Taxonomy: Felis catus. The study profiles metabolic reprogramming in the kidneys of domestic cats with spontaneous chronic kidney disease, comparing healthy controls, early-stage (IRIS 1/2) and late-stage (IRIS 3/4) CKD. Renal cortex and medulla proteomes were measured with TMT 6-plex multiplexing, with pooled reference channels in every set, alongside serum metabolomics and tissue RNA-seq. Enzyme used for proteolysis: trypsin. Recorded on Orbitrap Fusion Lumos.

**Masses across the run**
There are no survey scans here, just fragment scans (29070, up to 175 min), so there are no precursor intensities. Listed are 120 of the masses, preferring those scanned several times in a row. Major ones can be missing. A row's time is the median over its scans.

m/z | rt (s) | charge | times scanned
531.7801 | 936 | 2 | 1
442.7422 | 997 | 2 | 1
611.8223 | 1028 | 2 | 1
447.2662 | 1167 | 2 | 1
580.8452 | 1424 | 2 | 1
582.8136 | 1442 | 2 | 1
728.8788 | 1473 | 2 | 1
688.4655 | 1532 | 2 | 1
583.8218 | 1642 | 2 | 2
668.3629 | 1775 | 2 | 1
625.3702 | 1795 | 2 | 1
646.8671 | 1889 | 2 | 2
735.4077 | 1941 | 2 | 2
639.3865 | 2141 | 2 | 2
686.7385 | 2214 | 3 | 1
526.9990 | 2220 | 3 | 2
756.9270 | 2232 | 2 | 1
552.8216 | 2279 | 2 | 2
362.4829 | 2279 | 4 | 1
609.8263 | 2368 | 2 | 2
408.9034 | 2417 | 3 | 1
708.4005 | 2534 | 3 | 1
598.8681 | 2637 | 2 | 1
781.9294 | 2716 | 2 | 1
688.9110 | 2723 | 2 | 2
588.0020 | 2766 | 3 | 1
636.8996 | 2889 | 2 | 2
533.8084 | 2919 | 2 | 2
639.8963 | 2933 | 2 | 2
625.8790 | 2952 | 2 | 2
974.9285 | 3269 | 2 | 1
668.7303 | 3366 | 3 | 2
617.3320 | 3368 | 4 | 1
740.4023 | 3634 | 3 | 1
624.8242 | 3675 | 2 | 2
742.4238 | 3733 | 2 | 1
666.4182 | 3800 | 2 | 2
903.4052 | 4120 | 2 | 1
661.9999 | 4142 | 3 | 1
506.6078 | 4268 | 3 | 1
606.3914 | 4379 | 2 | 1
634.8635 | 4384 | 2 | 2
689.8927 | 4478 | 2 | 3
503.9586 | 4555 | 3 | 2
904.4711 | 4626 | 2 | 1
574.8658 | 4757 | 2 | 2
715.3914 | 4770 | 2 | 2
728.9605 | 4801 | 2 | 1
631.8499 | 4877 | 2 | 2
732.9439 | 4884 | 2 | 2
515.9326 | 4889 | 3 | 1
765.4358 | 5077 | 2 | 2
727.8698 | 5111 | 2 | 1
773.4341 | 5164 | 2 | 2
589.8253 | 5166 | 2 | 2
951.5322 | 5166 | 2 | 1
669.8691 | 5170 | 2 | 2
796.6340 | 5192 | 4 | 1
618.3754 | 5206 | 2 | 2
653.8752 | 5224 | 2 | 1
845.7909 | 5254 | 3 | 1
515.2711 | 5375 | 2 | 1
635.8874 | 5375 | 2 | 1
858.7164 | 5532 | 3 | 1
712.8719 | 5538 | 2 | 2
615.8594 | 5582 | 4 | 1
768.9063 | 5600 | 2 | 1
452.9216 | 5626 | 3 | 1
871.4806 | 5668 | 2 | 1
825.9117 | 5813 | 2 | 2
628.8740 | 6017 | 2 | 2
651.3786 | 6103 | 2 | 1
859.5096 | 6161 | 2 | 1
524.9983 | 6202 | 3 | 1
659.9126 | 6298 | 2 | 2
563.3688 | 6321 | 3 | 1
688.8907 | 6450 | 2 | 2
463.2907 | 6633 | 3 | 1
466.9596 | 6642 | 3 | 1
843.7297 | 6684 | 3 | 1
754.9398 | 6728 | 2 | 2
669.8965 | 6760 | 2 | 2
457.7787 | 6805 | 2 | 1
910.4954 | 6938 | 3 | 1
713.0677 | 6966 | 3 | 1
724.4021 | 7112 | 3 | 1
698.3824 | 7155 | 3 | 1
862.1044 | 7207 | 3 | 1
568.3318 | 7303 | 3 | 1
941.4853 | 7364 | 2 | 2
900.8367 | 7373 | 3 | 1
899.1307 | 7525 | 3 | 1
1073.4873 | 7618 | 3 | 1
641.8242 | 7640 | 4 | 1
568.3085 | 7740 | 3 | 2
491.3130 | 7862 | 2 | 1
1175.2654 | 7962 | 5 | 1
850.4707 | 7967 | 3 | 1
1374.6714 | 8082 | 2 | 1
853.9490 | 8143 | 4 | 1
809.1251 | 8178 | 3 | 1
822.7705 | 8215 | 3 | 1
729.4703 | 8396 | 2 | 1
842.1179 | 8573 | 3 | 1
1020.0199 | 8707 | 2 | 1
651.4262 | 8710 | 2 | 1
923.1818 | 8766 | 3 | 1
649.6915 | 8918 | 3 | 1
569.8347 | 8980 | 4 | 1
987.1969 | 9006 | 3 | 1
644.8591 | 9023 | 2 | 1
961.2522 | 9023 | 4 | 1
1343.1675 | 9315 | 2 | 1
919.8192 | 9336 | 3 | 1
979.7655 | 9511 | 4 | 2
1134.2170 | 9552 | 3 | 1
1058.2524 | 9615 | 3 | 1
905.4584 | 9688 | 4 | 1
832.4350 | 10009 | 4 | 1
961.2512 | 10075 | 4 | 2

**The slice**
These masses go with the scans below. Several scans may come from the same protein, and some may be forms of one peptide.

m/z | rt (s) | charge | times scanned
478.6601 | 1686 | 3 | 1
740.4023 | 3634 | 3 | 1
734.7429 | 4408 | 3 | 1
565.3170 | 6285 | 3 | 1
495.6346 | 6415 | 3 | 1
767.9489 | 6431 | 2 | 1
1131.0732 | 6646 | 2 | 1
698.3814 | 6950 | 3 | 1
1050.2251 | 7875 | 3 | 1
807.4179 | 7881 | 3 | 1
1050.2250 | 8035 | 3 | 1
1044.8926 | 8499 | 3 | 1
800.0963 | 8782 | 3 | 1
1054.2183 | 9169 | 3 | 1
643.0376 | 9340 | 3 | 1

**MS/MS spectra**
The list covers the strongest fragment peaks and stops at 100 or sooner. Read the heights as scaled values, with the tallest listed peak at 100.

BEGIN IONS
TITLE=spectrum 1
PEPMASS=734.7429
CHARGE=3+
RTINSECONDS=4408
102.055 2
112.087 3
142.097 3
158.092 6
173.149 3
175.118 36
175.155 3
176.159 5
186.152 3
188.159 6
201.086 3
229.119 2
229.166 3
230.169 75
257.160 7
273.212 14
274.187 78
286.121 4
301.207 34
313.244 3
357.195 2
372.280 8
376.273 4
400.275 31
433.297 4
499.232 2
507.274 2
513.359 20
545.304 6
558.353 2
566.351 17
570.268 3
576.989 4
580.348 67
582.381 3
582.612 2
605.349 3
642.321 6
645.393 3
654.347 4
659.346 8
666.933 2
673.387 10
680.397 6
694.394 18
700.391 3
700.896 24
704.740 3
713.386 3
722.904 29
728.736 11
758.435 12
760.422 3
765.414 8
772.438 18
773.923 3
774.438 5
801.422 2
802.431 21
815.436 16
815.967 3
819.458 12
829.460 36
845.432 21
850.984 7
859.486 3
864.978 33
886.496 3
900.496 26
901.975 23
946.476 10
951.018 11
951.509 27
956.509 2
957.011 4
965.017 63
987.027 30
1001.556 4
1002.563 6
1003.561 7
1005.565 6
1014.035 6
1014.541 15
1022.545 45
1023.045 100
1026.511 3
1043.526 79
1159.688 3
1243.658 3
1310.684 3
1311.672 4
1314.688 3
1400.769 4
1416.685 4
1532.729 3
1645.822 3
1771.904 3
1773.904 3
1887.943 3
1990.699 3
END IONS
Call: (tmt)-AVLC(cam)EK(tmt)PMGVNAAEVR
Certainty: secure, 99%
Runners-up: none
Marked peaks: y1 at 175.118; y2 at 274.187; y5 at 545.304; y6 at 659.346; y8 at 815.436; y9 at 946.476; y10 at 1043.526; y11++ at 700.896; y12++ at 765.414; y13++ at 845.432; y14++ at 901.975; y15++ at 951.509; b1 at 301.207; b2 at 400.275; b3 at 513.359; b4 at 673.387; b5 at 802.431; b6 at 1159.688; b6++ at 580.348; b8++ at 694.394; b9++ at 722.904; b10++ at 772.438; b11++ at 829.460; b12++ at 864.978; b13++ at 900.496; b14++ at 965.017; y1-NH3 at 158.092; y2-NH3 at 257.160; y6-NH3 at 642.321; b14-NH3++ at 956.509; a1 at 273.212; a2 at 372.280; a4 at 645.393; a5 at 774.438; prec-H2O+++ at 728.736; internal AE at 201.086; internal EV at 229.119; internal PMG at 286.121; internal PMGVN at 499.232; internal PMGVNA at 570.268; internal LC(cam)EK(tmt) at 760.422; E immonium at 102.055; R-NH3 immonium at 112.087; intact tag at 230.169; b14-NH3++ iso1 at 957.011

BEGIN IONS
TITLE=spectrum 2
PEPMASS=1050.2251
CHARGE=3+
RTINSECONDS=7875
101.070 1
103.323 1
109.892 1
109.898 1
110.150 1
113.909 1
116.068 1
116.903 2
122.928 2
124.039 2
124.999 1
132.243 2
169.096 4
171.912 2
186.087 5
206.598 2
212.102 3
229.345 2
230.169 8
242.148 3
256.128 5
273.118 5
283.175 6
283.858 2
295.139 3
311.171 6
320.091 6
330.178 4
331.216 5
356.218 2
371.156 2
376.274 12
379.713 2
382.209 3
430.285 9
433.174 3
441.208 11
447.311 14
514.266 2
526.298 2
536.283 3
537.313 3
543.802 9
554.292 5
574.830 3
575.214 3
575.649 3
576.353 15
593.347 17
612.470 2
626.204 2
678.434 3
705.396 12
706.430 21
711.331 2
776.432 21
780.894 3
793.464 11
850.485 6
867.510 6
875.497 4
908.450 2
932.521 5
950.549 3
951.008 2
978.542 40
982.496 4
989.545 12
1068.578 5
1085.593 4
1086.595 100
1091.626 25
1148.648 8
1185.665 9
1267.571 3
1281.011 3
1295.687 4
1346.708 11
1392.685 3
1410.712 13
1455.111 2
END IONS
Call: (tmt)-TVYISGQIGM(ox)DPASGQLVPGGVAEEAK(tmt)
Certainty: secure, 99%
Runners-up: none
Marked peaks: y1 at 376.274; y2 at 447.311; y3 at 576.353; y4 at 705.396; y5 at 776.432; y6 at 875.497; y7 at 932.521; y8 at 989.545; y9 at 1086.595; y9++ at 543.802; y10 at 1185.665; b1 at 331.216; b2 at 430.285; b3 at 593.347; b4 at 706.430; b5 at 793.464; b6 at 850.485; b7 at 978.542; b8 at 1091.626; b9 at 1148.648; b10 at 1295.687; b11 at 1410.712; y5-H2O++ at 379.713; y9-H2O at 1068.578; b11-CH4SO at 1346.708; a4 at 678.434; a7 at 950.549; internal PA at 169.096; internal GQ at 186.087; internal PGG at 212.102; internal QI at 242.148; internal PAS at 256.128; internal SGQ at 273.118; internal VPGG at 311.171; internal GM(ox)D at 320.091; internal DPAS at 371.156; internal PGGVA at 382.209; internal IGM(ox)D at 433.174; internal PASGQ at 441.208; internal PASGQL at 554.292; Q immonium at 101.070; intact tag at 230.169

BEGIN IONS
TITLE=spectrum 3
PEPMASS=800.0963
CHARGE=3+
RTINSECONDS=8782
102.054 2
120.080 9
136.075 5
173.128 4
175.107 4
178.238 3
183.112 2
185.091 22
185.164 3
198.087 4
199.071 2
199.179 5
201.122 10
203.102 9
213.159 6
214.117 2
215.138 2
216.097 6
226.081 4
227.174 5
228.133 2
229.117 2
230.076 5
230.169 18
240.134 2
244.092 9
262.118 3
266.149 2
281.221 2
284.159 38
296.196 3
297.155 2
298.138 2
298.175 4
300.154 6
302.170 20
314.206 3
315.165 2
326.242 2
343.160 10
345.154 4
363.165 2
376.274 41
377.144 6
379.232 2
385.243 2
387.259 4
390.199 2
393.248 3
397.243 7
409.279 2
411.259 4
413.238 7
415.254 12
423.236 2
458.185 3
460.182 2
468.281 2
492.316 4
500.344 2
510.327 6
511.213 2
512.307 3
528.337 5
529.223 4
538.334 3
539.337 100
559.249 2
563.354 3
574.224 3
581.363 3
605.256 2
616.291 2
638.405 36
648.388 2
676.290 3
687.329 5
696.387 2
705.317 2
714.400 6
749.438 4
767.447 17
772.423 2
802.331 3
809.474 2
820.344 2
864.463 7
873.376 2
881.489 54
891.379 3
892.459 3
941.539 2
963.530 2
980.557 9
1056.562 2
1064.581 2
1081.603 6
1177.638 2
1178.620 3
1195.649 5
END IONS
Call: TTVLLADINDFNTVNEVYK(tmt)
Certainty: secure, 99%
Runners-up: none
Marked peaks: y1 at 376.274; y2 at 539.337; y3 at 638.405; y4 at 767.447; y5 at 881.489; y6 at 980.557; y7 at 1081.603; y8 at 1195.649; b2 at 203.102; b3 at 302.170; b4 at 415.254; b5 at 528.337; b7 at 714.400; b10 at 1056.562; y4-H2O at 749.438; y5-NH3 at 864.463; y6-NH3 at 963.530; y7-NH3 at 1064.581; y8-H2O at 1177.638; y8-NH3 at 1178.620; b2-H2O at 185.091; b3-H2O at 284.159; b4-H2O at 397.243; b5-H2O at 510.327; b6-H2O at 581.363; b7-H2O at 696.387; b8-H2O at 809.474; a2 at 175.107; a4 at 387.259; a5 at 500.344; internal TV-CO at 173.128; internal TV-H2O at 183.112; internal VL-CO at 185.164; internal NT-H2O at 198.087; internal LL-CO at 199.179; internal TV at 201.122; internal VL at 213.159; internal VN at 214.117; internal NT at 216.097; internal NE-H2O at 226.081; internal LL at 227.174; internal IN at 228.133; internal DI at 229.117; internal ND at 230.076; internal NE at 244.092; internal FN at 262.118; internal TVL-H2O at 296.196; internal NTV-H2O at 297.155; internal LAD at 300.154; internal TVL at 314.206; internal NTV at 315.165; internal VLL at 326.242; internal DIN at 343.160; internal FNT-H2O at 345.154; internal FNT at 363.165; internal NDF at 377.144; internal LLAD at 413.238; internal DIND at 458.185; E immonium at 102.054; F immonium at 120.080; Y immonium at 136.075; intact tag at 230.169

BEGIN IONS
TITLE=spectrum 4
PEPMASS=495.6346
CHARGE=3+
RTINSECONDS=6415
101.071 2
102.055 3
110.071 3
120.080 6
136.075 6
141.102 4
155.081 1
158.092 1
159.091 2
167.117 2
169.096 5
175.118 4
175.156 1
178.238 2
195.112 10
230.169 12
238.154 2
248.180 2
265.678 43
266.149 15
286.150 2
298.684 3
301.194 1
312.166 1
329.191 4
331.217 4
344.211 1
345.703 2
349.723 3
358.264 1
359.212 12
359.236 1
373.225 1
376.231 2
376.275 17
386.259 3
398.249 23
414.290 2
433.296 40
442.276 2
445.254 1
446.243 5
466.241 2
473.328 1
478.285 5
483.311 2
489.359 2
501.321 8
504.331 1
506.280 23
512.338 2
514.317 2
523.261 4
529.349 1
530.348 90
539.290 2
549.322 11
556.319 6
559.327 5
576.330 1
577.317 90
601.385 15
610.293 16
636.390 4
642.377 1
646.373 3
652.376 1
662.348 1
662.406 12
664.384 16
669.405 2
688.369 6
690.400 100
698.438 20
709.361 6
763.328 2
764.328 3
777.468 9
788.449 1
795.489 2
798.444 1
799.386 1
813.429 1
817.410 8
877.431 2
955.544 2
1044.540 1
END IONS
Call: (tmt)-EFALPPAPGK(tmt)
Certainty: secure, 99%
Runners-up: none
Marked peaks: y1 at 376.275; y2 at 433.296; y3 at 530.348; y3++ at 265.678; y4 at 601.385; y4++ at 301.194; y5 at 698.438; y5++ at 349.723; y6 at 795.489; y6++ at 398.249; y9+++ at 376.231; b1 at 359.212; b2 at 506.280; b3 at 577.317; b4 at 690.400; b7 at 955.544; y1-H2O at 358.264; y3-H2O at 512.338; a1 at 331.217; a2 at 478.285; a3 at 549.322; a4 at 662.406; internal PA-CO at 141.102; internal PG at 155.081; internal PP-CO at 167.117; internal PA at 169.096; internal PP at 195.112; internal PPA at 266.149; E immonium at 102.055; F immonium at 120.080; intact tag at 230.169

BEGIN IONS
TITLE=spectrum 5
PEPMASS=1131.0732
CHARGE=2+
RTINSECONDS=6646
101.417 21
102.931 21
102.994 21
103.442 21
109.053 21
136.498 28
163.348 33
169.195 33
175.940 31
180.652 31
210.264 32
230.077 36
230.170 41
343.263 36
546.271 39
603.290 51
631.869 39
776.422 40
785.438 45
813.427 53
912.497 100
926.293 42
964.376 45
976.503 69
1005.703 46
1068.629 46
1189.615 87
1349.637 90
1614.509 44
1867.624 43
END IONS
Call: (tmt)-GDSGGPLVC(cam)GGVAEAVVTSGSR
Certainty: probable, 90%
Runners-up: none
Marked peaks: y8 at 776.422; y10 at 976.503; y13 at 1189.615; y14 at 1349.637; b4 at 546.271; b5 at 603.290; b7 at 813.427; b8 at 912.497; intact tag at 230.170

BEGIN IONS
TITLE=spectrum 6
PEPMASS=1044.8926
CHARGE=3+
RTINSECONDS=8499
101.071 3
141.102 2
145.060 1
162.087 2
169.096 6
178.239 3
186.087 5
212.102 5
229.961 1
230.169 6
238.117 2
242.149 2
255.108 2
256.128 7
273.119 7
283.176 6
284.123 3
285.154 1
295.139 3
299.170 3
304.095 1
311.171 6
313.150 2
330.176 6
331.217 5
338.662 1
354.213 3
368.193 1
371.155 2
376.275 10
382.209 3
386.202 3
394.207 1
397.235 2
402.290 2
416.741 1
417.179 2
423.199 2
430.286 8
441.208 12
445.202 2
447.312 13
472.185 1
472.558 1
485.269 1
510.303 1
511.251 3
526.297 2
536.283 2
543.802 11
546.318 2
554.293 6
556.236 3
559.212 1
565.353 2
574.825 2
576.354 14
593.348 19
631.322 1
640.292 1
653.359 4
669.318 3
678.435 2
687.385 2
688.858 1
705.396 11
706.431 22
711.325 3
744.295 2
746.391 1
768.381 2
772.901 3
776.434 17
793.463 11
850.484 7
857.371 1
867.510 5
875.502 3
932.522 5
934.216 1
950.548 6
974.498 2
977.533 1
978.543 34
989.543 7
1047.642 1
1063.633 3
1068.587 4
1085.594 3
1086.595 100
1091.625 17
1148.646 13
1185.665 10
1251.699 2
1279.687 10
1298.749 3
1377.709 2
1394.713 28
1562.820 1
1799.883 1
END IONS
Against scan 2, the neutral mass is about 16.00 Da lighter. Shared peaks include scan 2's y4, y5, y6, y7, y8, y9, y9++ and y10. Shifted by that mass: that scan's b10 to 1279.687, b11 to 1394.713.
Call: (tmt)-TVYISGQIGMDPASGQLVPGGVAEEAK(tmt)
Certainty: secure, 99%
Runners-up: none
Marked peaks: y1 at 376.275; y2 at 447.312; y3 at 576.354; y4 at 705.396; y5 at 776.434; y6 at 875.502; y7 at 932.522; y8 at 989.543; y9 at 1086.595; y9++ at 543.802; y10 at 1185.665; y11 at 1298.749; b1 at 331.217; b2 at 430.286; b3 at 593.348; b4 at 706.431; b5 at 793.463; b6 at 850.484; b7 at 978.543; b8 at 1091.625; b9 at 1148.646; b10 at 1279.687; b11 at 1394.713; y4-H2O at 687.385; y9-H2O at 1068.587; a2 at 402.290; a3 at 565.353; a4 at 678.435; a7 at 950.548; a8 at 1063.633; a10 at 1251.699; internal PA-CO at 141.102; internal SG at 145.060; internal PA at 169.096; internal GQ at 186.087; internal PGG at 212.102; internal PAS-H2O at 238.117; internal QI at 242.149; internal SGQ-H2O at 255.108; internal PAS at 256.128; internal SGQ at 273.119; internal DPA at 284.123; internal GGVA at 285.154; internal GQI at 299.170; internal GMD at 304.095; internal VPGG at 311.171; internal PASG at 313.150; internal DPAS at 371.155; internal PGGVA at 382.209; internal ISGQ at 386.202; internal IGMD at 417.179; internal PASGQ at 441.208; internal PGGVAE at 511.251; internal PASGQL at 554.293; Q immonium at 101.071; intact tag at 230.169

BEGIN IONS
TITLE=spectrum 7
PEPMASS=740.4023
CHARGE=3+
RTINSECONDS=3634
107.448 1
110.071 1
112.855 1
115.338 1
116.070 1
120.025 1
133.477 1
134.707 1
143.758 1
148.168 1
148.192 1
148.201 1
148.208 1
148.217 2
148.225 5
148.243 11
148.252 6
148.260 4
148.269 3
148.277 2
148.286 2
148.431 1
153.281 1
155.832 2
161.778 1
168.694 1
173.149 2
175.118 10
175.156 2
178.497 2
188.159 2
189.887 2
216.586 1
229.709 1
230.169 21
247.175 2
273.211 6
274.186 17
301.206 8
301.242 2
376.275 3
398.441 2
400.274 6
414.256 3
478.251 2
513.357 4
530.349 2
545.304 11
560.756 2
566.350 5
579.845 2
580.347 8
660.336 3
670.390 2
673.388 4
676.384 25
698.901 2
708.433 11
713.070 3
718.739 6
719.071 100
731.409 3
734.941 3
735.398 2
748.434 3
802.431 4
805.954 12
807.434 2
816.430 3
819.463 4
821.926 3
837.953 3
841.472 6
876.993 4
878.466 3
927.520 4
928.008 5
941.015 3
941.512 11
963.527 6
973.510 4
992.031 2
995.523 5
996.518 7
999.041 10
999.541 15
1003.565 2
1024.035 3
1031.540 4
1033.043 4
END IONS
Relative to scan 1, this peptide measures about 16.98 Da heavier. Recurring here: scan 1's b2, b3, b4, b5, b6++, y1, y2 and y5. Shifted by that mass, divided by the ion's charge: that scan's b11++ to 837.953, b14++ to 973.510.
Call: (tmt)-AVLC(cam)EK(tmt)PM(ox)GVN(deam)AAEVR
Certainty: secure, 98%
Runners-up: none
Marked peaks: y1 at 175.118; y2 at 274.186; y5 at 545.304; y6 at 660.336; b1 at 301.206; b2 at 400.274; b3 at 513.357; b4 at 673.388; b5 at 802.431; b6++ at 580.347; b11++ at 837.953; b14++ at 973.510; a1 at 273.211; prec-CH4SO+++ at 719.071; intact tag at 230.169

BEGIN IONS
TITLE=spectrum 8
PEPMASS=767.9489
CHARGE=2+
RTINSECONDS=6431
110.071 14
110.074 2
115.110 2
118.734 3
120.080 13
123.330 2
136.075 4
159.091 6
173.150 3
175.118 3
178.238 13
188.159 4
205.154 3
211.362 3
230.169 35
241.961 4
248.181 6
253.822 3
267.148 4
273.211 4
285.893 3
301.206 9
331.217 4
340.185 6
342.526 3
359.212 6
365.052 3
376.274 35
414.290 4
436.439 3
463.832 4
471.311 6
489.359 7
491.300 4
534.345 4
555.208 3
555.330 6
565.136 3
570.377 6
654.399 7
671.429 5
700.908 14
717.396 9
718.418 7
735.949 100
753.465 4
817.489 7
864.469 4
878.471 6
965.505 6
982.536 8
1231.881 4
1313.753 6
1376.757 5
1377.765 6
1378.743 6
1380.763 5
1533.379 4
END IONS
Call: (tmt)-AIGVTFPQ(deam)DK(tmt)
Certainty: secure, 98%
Runners-up: none
Marked peaks: y1 at 376.274; y2 at 491.300; y4 at 717.396; y5 at 864.469; y6 at 965.505; b1 at 301.206; b2 at 414.290; b3 at 471.311; b4 at 570.377; b5 at 671.429; a1 at 273.211; F immonium at 120.080; intact tag at 230.169

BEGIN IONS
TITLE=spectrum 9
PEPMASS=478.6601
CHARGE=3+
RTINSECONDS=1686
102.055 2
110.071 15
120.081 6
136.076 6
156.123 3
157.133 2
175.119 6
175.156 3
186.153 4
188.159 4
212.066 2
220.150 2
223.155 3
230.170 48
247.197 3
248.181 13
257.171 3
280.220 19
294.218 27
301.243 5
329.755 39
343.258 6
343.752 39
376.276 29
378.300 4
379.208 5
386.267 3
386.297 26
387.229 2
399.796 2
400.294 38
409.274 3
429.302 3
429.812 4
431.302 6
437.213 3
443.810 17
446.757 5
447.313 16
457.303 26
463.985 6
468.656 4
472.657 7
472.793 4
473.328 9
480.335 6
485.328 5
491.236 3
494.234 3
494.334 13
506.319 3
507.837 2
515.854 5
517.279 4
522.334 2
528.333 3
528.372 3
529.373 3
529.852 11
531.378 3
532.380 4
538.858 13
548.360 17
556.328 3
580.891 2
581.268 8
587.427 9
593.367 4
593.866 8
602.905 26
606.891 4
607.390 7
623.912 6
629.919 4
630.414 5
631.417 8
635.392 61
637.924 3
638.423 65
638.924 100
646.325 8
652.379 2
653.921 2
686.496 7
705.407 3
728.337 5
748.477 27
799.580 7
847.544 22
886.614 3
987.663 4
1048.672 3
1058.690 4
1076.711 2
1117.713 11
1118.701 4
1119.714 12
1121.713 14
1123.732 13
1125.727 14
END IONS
Call: (tmt)-K(tmt)VISTAK(tmt)
Certainty: secure, 99%
Runners-up: none
Marked peaks: y1 at 376.276; y2 at 447.313; y3 at 548.360; y4 at 635.392; y5 at 748.477; y6 at 847.544; b1 at 587.427; b1++ at 294.218; b2 at 686.496; b2++ at 343.752; b3 at 799.580; b3++ at 400.294; b4 at 886.614; b4++ at 443.810; b5 at 987.663; b5++ at 494.334; b6 at 1058.690; b6++ at 529.852; y2-H2O at 429.302; b5-H2O++ at 485.328; prec-H2O+++ at 472.657; intact tag at 230.170

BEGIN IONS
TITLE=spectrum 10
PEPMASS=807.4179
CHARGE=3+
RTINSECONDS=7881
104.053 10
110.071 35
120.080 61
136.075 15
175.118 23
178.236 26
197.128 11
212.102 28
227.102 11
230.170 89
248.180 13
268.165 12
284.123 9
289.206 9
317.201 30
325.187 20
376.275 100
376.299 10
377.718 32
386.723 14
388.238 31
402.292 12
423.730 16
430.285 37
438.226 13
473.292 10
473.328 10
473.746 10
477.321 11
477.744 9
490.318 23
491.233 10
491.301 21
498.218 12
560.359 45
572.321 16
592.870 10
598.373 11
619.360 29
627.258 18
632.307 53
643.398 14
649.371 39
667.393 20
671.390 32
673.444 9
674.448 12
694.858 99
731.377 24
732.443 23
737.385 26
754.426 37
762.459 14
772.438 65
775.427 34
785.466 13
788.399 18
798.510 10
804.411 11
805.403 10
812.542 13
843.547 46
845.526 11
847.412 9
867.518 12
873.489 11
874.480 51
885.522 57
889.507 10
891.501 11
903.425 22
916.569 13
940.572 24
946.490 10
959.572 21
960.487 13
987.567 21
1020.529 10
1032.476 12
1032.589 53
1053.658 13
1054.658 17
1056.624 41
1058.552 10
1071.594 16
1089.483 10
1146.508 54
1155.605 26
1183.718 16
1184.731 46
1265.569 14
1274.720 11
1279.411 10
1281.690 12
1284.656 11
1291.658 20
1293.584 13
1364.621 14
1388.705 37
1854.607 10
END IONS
Call: (tmt)-DATN(deam)VGDEGGFAPNILENK(tmt)
Certainty: probable, 95%
Runners-up: none
Marked peaks: y1 at 376.275; y2 at 490.318; y3 at 619.360; y4 at 732.443; y5 at 845.526; y6 at 959.572; y7 at 1056.624; y9 at 1274.720; b4 at 632.307; b5 at 731.377; b6 at 788.399; b7 at 903.425; b8 at 1032.476; b9 at 1089.483; b10 at 1146.508; b11 at 1293.584; b12 at 1364.621; y2-NH3 at 473.292; a1 at 317.201; a2 at 388.238; internal PNI at 325.187; F immonium at 120.080; intact tag at 230.170

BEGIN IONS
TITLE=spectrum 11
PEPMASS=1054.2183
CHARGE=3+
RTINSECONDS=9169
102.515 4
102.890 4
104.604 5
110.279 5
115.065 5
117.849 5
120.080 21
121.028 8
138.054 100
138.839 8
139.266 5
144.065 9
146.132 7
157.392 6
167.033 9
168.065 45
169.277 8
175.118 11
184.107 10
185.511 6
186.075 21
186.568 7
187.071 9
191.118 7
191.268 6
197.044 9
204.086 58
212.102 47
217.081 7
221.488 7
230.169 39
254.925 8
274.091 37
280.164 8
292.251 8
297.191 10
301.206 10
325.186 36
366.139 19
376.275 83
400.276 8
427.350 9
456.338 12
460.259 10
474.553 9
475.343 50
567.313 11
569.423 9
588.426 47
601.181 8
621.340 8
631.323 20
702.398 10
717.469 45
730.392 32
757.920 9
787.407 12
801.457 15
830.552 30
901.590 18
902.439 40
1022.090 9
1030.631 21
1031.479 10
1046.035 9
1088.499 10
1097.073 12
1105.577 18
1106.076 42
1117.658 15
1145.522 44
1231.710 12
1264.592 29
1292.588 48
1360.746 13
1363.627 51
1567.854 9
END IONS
Call: (tmt)-DATNVGDEGGFAPNILENSEALELVK(tmt)
Certainty: secure, 99%
Runners-up: none
Marked peaks: y1 at 376.275; y2 at 475.343; y3 at 588.426; y4 at 717.469; y5 at 830.552; y6 at 901.590; y7 at 1030.631; y8 at 1117.658; y9 at 1231.710; y10 at 1360.746; b4 at 631.323; b5 at 730.392; b6 at 787.407; b7 at 902.439; b8 at 1031.479; b9 at 1088.499; b10 at 1145.522; b11 at 1292.588; b12 at 1363.627; a5 at 702.398; a11 at 1264.592; internal PN-CO at 184.107; internal EG at 187.071; internal PN at 212.102; internal SE at 217.081; internal PNI at 325.186; internal PNILE at 567.313; F immonium at 120.080; intact tag at 230.169

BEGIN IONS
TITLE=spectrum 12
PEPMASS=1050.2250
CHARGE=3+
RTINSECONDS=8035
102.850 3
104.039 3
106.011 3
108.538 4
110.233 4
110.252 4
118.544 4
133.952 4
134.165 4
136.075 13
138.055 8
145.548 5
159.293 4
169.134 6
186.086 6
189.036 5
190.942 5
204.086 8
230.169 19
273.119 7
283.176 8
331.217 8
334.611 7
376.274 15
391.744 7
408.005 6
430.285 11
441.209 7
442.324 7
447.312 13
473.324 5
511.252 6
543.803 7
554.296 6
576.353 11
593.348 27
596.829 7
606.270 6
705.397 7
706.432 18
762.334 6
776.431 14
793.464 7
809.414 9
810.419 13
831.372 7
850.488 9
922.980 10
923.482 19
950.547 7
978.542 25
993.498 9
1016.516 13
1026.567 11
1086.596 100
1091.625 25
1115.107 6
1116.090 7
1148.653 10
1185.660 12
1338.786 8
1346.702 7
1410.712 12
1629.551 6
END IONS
The same precursor as scan 2, but 3 min later. The peaks in common include scan 2's y1, y2, y3, y4, y5, y9, y9++ and y10.
Call: (tmt)-TVYISGQIGM(ox)DPASGQLVPGGVAEEAK(tmt)
Certainty: secure, 99%
Runners-up: none
Marked peaks: y1 at 376.274; y2 at 447.312; y3 at 576.353; y4 at 705.397; y5 at 776.431; y9 at 1086.596; y9++ at 543.803; y10 at 1185.660; b1 at 331.217; b2 at 430.285; b3 at 593.348; b4 at 706.432; b5 at 793.464; b6 at 850.488; b7 at 978.542; b8 at 1091.625; b9 at 1148.653; b11 at 1410.712; a7 at 950.547; internal GQ at 186.086; internal SGQ at 273.119; internal PASGQ at 441.209; internal PGGVAE at 511.252; internal PASGQL at 554.296; Y immonium at 136.075; intact tag at 230.169

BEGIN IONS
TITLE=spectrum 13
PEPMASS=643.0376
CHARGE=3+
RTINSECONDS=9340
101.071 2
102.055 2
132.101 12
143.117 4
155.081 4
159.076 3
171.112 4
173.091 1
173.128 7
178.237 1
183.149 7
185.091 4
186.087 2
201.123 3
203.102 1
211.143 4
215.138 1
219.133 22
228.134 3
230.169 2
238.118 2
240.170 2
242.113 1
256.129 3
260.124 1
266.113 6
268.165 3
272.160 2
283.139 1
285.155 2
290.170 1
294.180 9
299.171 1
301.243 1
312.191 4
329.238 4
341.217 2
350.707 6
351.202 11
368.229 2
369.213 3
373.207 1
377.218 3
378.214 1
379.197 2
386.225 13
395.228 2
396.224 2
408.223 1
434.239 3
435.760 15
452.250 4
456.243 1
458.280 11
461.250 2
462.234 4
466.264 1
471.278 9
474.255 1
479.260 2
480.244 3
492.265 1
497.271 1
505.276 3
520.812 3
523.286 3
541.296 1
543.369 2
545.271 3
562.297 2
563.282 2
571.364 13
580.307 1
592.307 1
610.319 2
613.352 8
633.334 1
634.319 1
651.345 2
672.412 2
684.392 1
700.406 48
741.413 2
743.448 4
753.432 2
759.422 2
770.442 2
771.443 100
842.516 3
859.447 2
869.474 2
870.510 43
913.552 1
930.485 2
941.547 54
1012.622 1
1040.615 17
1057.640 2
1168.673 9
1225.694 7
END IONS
Call: (tmt)-VEIEAVAVQGPLTTASL
Certainty: secure, 99%
Runners-up: none
Marked peaks: y1 at 132.101; y2 at 219.133; y3 at 290.170; y5 at 492.265; y8 at 759.422; b1 at 329.238; b2 at 458.280; b3 at 571.364; b4 at 700.406; b5 at 771.443; b6 at 870.510; b7 at 941.547; b8 at 1040.615; b9 at 1168.673; b10 at 1225.694; y2-H2O at 201.123; y3-H2O at 272.160; y4-H2O at 373.207; y5-H2O at 474.255; y7-H2O at 684.392; y8-H2O at 741.413; y9-H2O at 869.474; b5-H2O at 753.432; a1 at 301.243; a3 at 543.369; a4 at 672.412; a5 at 743.448; a6 at 842.516; a7 at 913.552; a8 at 1012.622; internal AV-CO at 143.117; internal GP at 155.081; internal AS at 159.076; internal AV at 171.112; internal TA at 173.091; internal PL-CO at 183.149; internal TT-H2O at 185.091; internal QG at 186.087; internal TT at 203.102; internal PL at 211.143; internal LT at 215.138; internal VQ at 228.134; internal TAS-H2O at 242.113; internal TAS at 260.124; internal GPL at 268.165; internal QGP at 283.139; internal VQG at 285.155; internal PLT-H2O at 294.180; internal AVQ at 299.171; internal PLT at 312.191; internal AVAV at 341.217; internal GPLT at 369.213; internal QGPL at 396.224; Q immonium at 101.071; E immonium at 102.055; intact tag at 230.169

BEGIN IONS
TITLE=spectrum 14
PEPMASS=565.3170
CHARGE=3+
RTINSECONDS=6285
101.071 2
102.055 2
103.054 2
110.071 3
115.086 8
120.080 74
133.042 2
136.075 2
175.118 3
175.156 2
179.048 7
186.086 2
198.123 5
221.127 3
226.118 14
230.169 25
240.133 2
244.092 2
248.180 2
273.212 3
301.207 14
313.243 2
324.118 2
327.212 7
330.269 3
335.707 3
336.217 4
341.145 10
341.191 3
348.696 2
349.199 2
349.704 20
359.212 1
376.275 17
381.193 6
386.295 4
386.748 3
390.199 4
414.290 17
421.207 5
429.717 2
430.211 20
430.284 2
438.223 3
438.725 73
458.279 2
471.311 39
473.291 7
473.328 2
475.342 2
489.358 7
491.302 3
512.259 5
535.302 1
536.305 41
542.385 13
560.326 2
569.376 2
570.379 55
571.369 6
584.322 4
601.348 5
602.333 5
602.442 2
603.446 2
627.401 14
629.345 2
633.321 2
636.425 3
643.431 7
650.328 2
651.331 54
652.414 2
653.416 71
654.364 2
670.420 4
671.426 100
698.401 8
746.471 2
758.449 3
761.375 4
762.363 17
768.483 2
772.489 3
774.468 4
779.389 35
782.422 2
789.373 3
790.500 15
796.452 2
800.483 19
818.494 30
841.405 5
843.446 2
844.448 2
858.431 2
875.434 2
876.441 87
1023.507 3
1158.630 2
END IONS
Against scan 8, the neutral mass is about 159.05 Da heavier. Shared peaks include that scan's b1, b2, b3, b4 and b5. Shifted by that mass: scan 8's y4 to 876.441 (y5 here), y5 to 1023.507 (y6 here).
Call: (tmt)-AIGVTFPQDK(tmt)C(cam)
Certainty: secure, 99%
Runners-up: none
Marked peaks: y1 at 179.048; y2 at 536.305; y3 at 651.331; y4 at 779.389; y4++ at 390.199; y5 at 876.441; y5++ at 438.725; y6 at 1023.507; y6++ at 512.259; b1 at 301.207; b2 at 414.290; b3 at 471.311; b4 at 570.379; b5 at 671.426; b6 at 818.494; b9 at 1158.630; b10++ at 758.449; y3-H2O at 633.321; y4-H2O at 761.375; y4-NH3 at 762.363; y4-H2O++ at 381.193; y5-H2O at 858.431; y5-H2O++ at 429.717; y5-NH3++ at 430.211; b5-H2O at 653.416; b6-H2O at 800.483; a1 at 273.212; a2 at 386.295; a4 at 542.385; a5 at 643.431; a6 at 790.500; internal PQ-CO at 198.123; internal PQ at 226.118; internal QD at 244.092; internal PQD at 341.145; internal DK(tmt) at 473.291; internal QDK(tmt) at 601.348; internal PQDK(tmt) at 698.401; Q immonium at 101.071; F immonium at 120.080; C(cam) immonium at 133.042; intact tag at 230.169

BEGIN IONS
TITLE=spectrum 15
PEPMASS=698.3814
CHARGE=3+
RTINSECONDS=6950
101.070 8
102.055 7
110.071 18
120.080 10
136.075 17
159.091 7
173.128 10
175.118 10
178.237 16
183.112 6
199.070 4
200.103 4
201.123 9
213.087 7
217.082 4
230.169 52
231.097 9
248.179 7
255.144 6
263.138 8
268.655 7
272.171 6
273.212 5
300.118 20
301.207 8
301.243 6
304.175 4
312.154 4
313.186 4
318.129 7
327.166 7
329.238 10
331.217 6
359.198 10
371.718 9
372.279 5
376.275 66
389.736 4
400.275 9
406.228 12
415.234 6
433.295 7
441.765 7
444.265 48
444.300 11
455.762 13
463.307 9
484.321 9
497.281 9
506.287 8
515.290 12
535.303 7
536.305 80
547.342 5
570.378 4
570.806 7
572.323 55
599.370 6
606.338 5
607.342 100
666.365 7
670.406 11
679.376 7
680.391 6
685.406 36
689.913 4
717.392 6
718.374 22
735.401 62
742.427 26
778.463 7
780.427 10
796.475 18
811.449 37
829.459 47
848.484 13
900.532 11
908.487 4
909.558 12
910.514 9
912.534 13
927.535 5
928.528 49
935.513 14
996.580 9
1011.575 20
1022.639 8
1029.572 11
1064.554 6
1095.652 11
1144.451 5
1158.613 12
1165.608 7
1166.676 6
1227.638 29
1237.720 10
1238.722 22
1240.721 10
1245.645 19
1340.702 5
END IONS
Call: (tmt)-VN(deam)QIGSVTESLQAC(cam)K(tmt)
Certainty: favoured, 70%
Runners-up: (tmt)-VN(deam)QIGSVTESIQAC(cam)K(tmt) (outside chance, 25%)
Marked peaks under the best match: y1 at 376.275; y2 at 536.305; y2++ at 268.655; y3 at 607.342; y3++ at 304.175; y4 at 735.401; y5 at 848.484; y6 at 935.513; y7 at 1064.554; y8 at 1165.608; b1 at 329.238; b2 at 444.265; b3 at 572.323; b4 at 685.406; b5 at 742.427; b6 at 829.459; b7 at 928.528; b8 at 1029.572; b9 at 1158.613; b10 at 1245.645; y4-H2O at 717.392; y4-NH3 at 718.374; b6-H2O at 811.449; b7-H2O at 910.514; b10-H2O at 1227.638; a1 at 301.243; a7 at 900.532; internal VT-CO at 173.128; internal VT-H2O at 183.112; internal ES-H2O at 199.070; internal QA at 200.103; internal VT at 201.123; internal TE-H2O at 213.087; internal ES at 217.082; internal TE at 231.097; internal TES-H2O at 300.118; internal LQA at 313.186; internal TES at 318.129; Q immonium at 101.070; E immonium at 102.055; intact tag at 230.169

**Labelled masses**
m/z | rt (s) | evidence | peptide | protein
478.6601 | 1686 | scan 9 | (tmt)-K(tmt)VISTAK(tmt) | 2-iminobutanoate/2-iminopropanoate deaminase (A0ABI7YKF6)
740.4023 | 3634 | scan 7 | (tmt)-AVLC(cam)EK(tmt)PM(ox)GVN(deam)AAEVR | BAX
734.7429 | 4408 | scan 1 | (tmt)-AVLC(cam)EK(tmt)PMGVNAAEVR | BAX
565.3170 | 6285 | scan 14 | (tmt)-AIGVTFPQDK(tmt)C(cam) | BAX
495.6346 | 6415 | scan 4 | (tmt)-EFALPPAPGK(tmt) | BAX
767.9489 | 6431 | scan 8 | (tmt)-AIGVTFPQ(deam)DK(tmt) | BAX
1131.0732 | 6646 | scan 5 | (tmt)-GDSGGPLVC(cam)GGVAEAVVTSGSR | MPP2
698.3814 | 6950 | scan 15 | (tmt)-VN(deam)QIGSVTESLQAC(cam)K(tmt) (I or L uncertain) | ENO1
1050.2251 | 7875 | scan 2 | (tmt)-TVYISGQIGM(ox)DPASGQLVPGGVAEEAK(tmt) | 2-iminobutanoate/2-iminopropanoate deaminase (A0ABI7YKF6)
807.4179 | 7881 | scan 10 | (tmt)-DATN(deam)VGDEGGFAPNILENK(tmt) | ENO1
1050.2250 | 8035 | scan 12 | (tmt)-TVYISGQIGM(ox)DPASGQLVPGGVAEEAK(tmt) | 2-iminobutanoate/2-iminopropanoate deaminase (A0ABI7YKF6)
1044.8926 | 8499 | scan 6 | (tmt)-TVYISGQIGMDPASGQLVPGGVAEEAK(tmt) | 2-iminobutanoate/2-iminopropanoate deaminase (A0ABI7YKF6)
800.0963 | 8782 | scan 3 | TTVLLADINDFNTVNEVYK(tmt) | 2-iminobutanoate/2-iminopropanoate deaminase (A0ABI7YKF6)
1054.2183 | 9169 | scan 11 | (tmt)-DATNVGDEGGFAPNILENSEALELVK(tmt) | a variant or close relative of ENO1
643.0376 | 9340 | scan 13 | (tmt)-VEIEAVAVQGPLTTASL | 2-iminobutanoate/2-iminopropanoate deaminase (A0ABI7YKF6)

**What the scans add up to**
- Scans 1, 4, 7, 8 and 14: 4 peptides of Trans-1,2-dihydrobenzene-1,2-diol dehydrogenase (BAX, A0ABI7Y8B6). These scans cover residues 92-107, 267-276 and 325-335 of its 335 residues.
- Scans 2, 3, 6, 9, 12 and 13: 4 peptides of 2-iminobutanoate/2-iminopropanoate deaminase (A0ABI7YKF6). These scans cover residues 171-177, 194-220, 243-261 and 285-301 of its 301 residues.
- Scans 10, 11 and 15: 3 peptides of phosphopyruvate hydratase (ENO1, A0ABI8AHC4) or of its close relatives.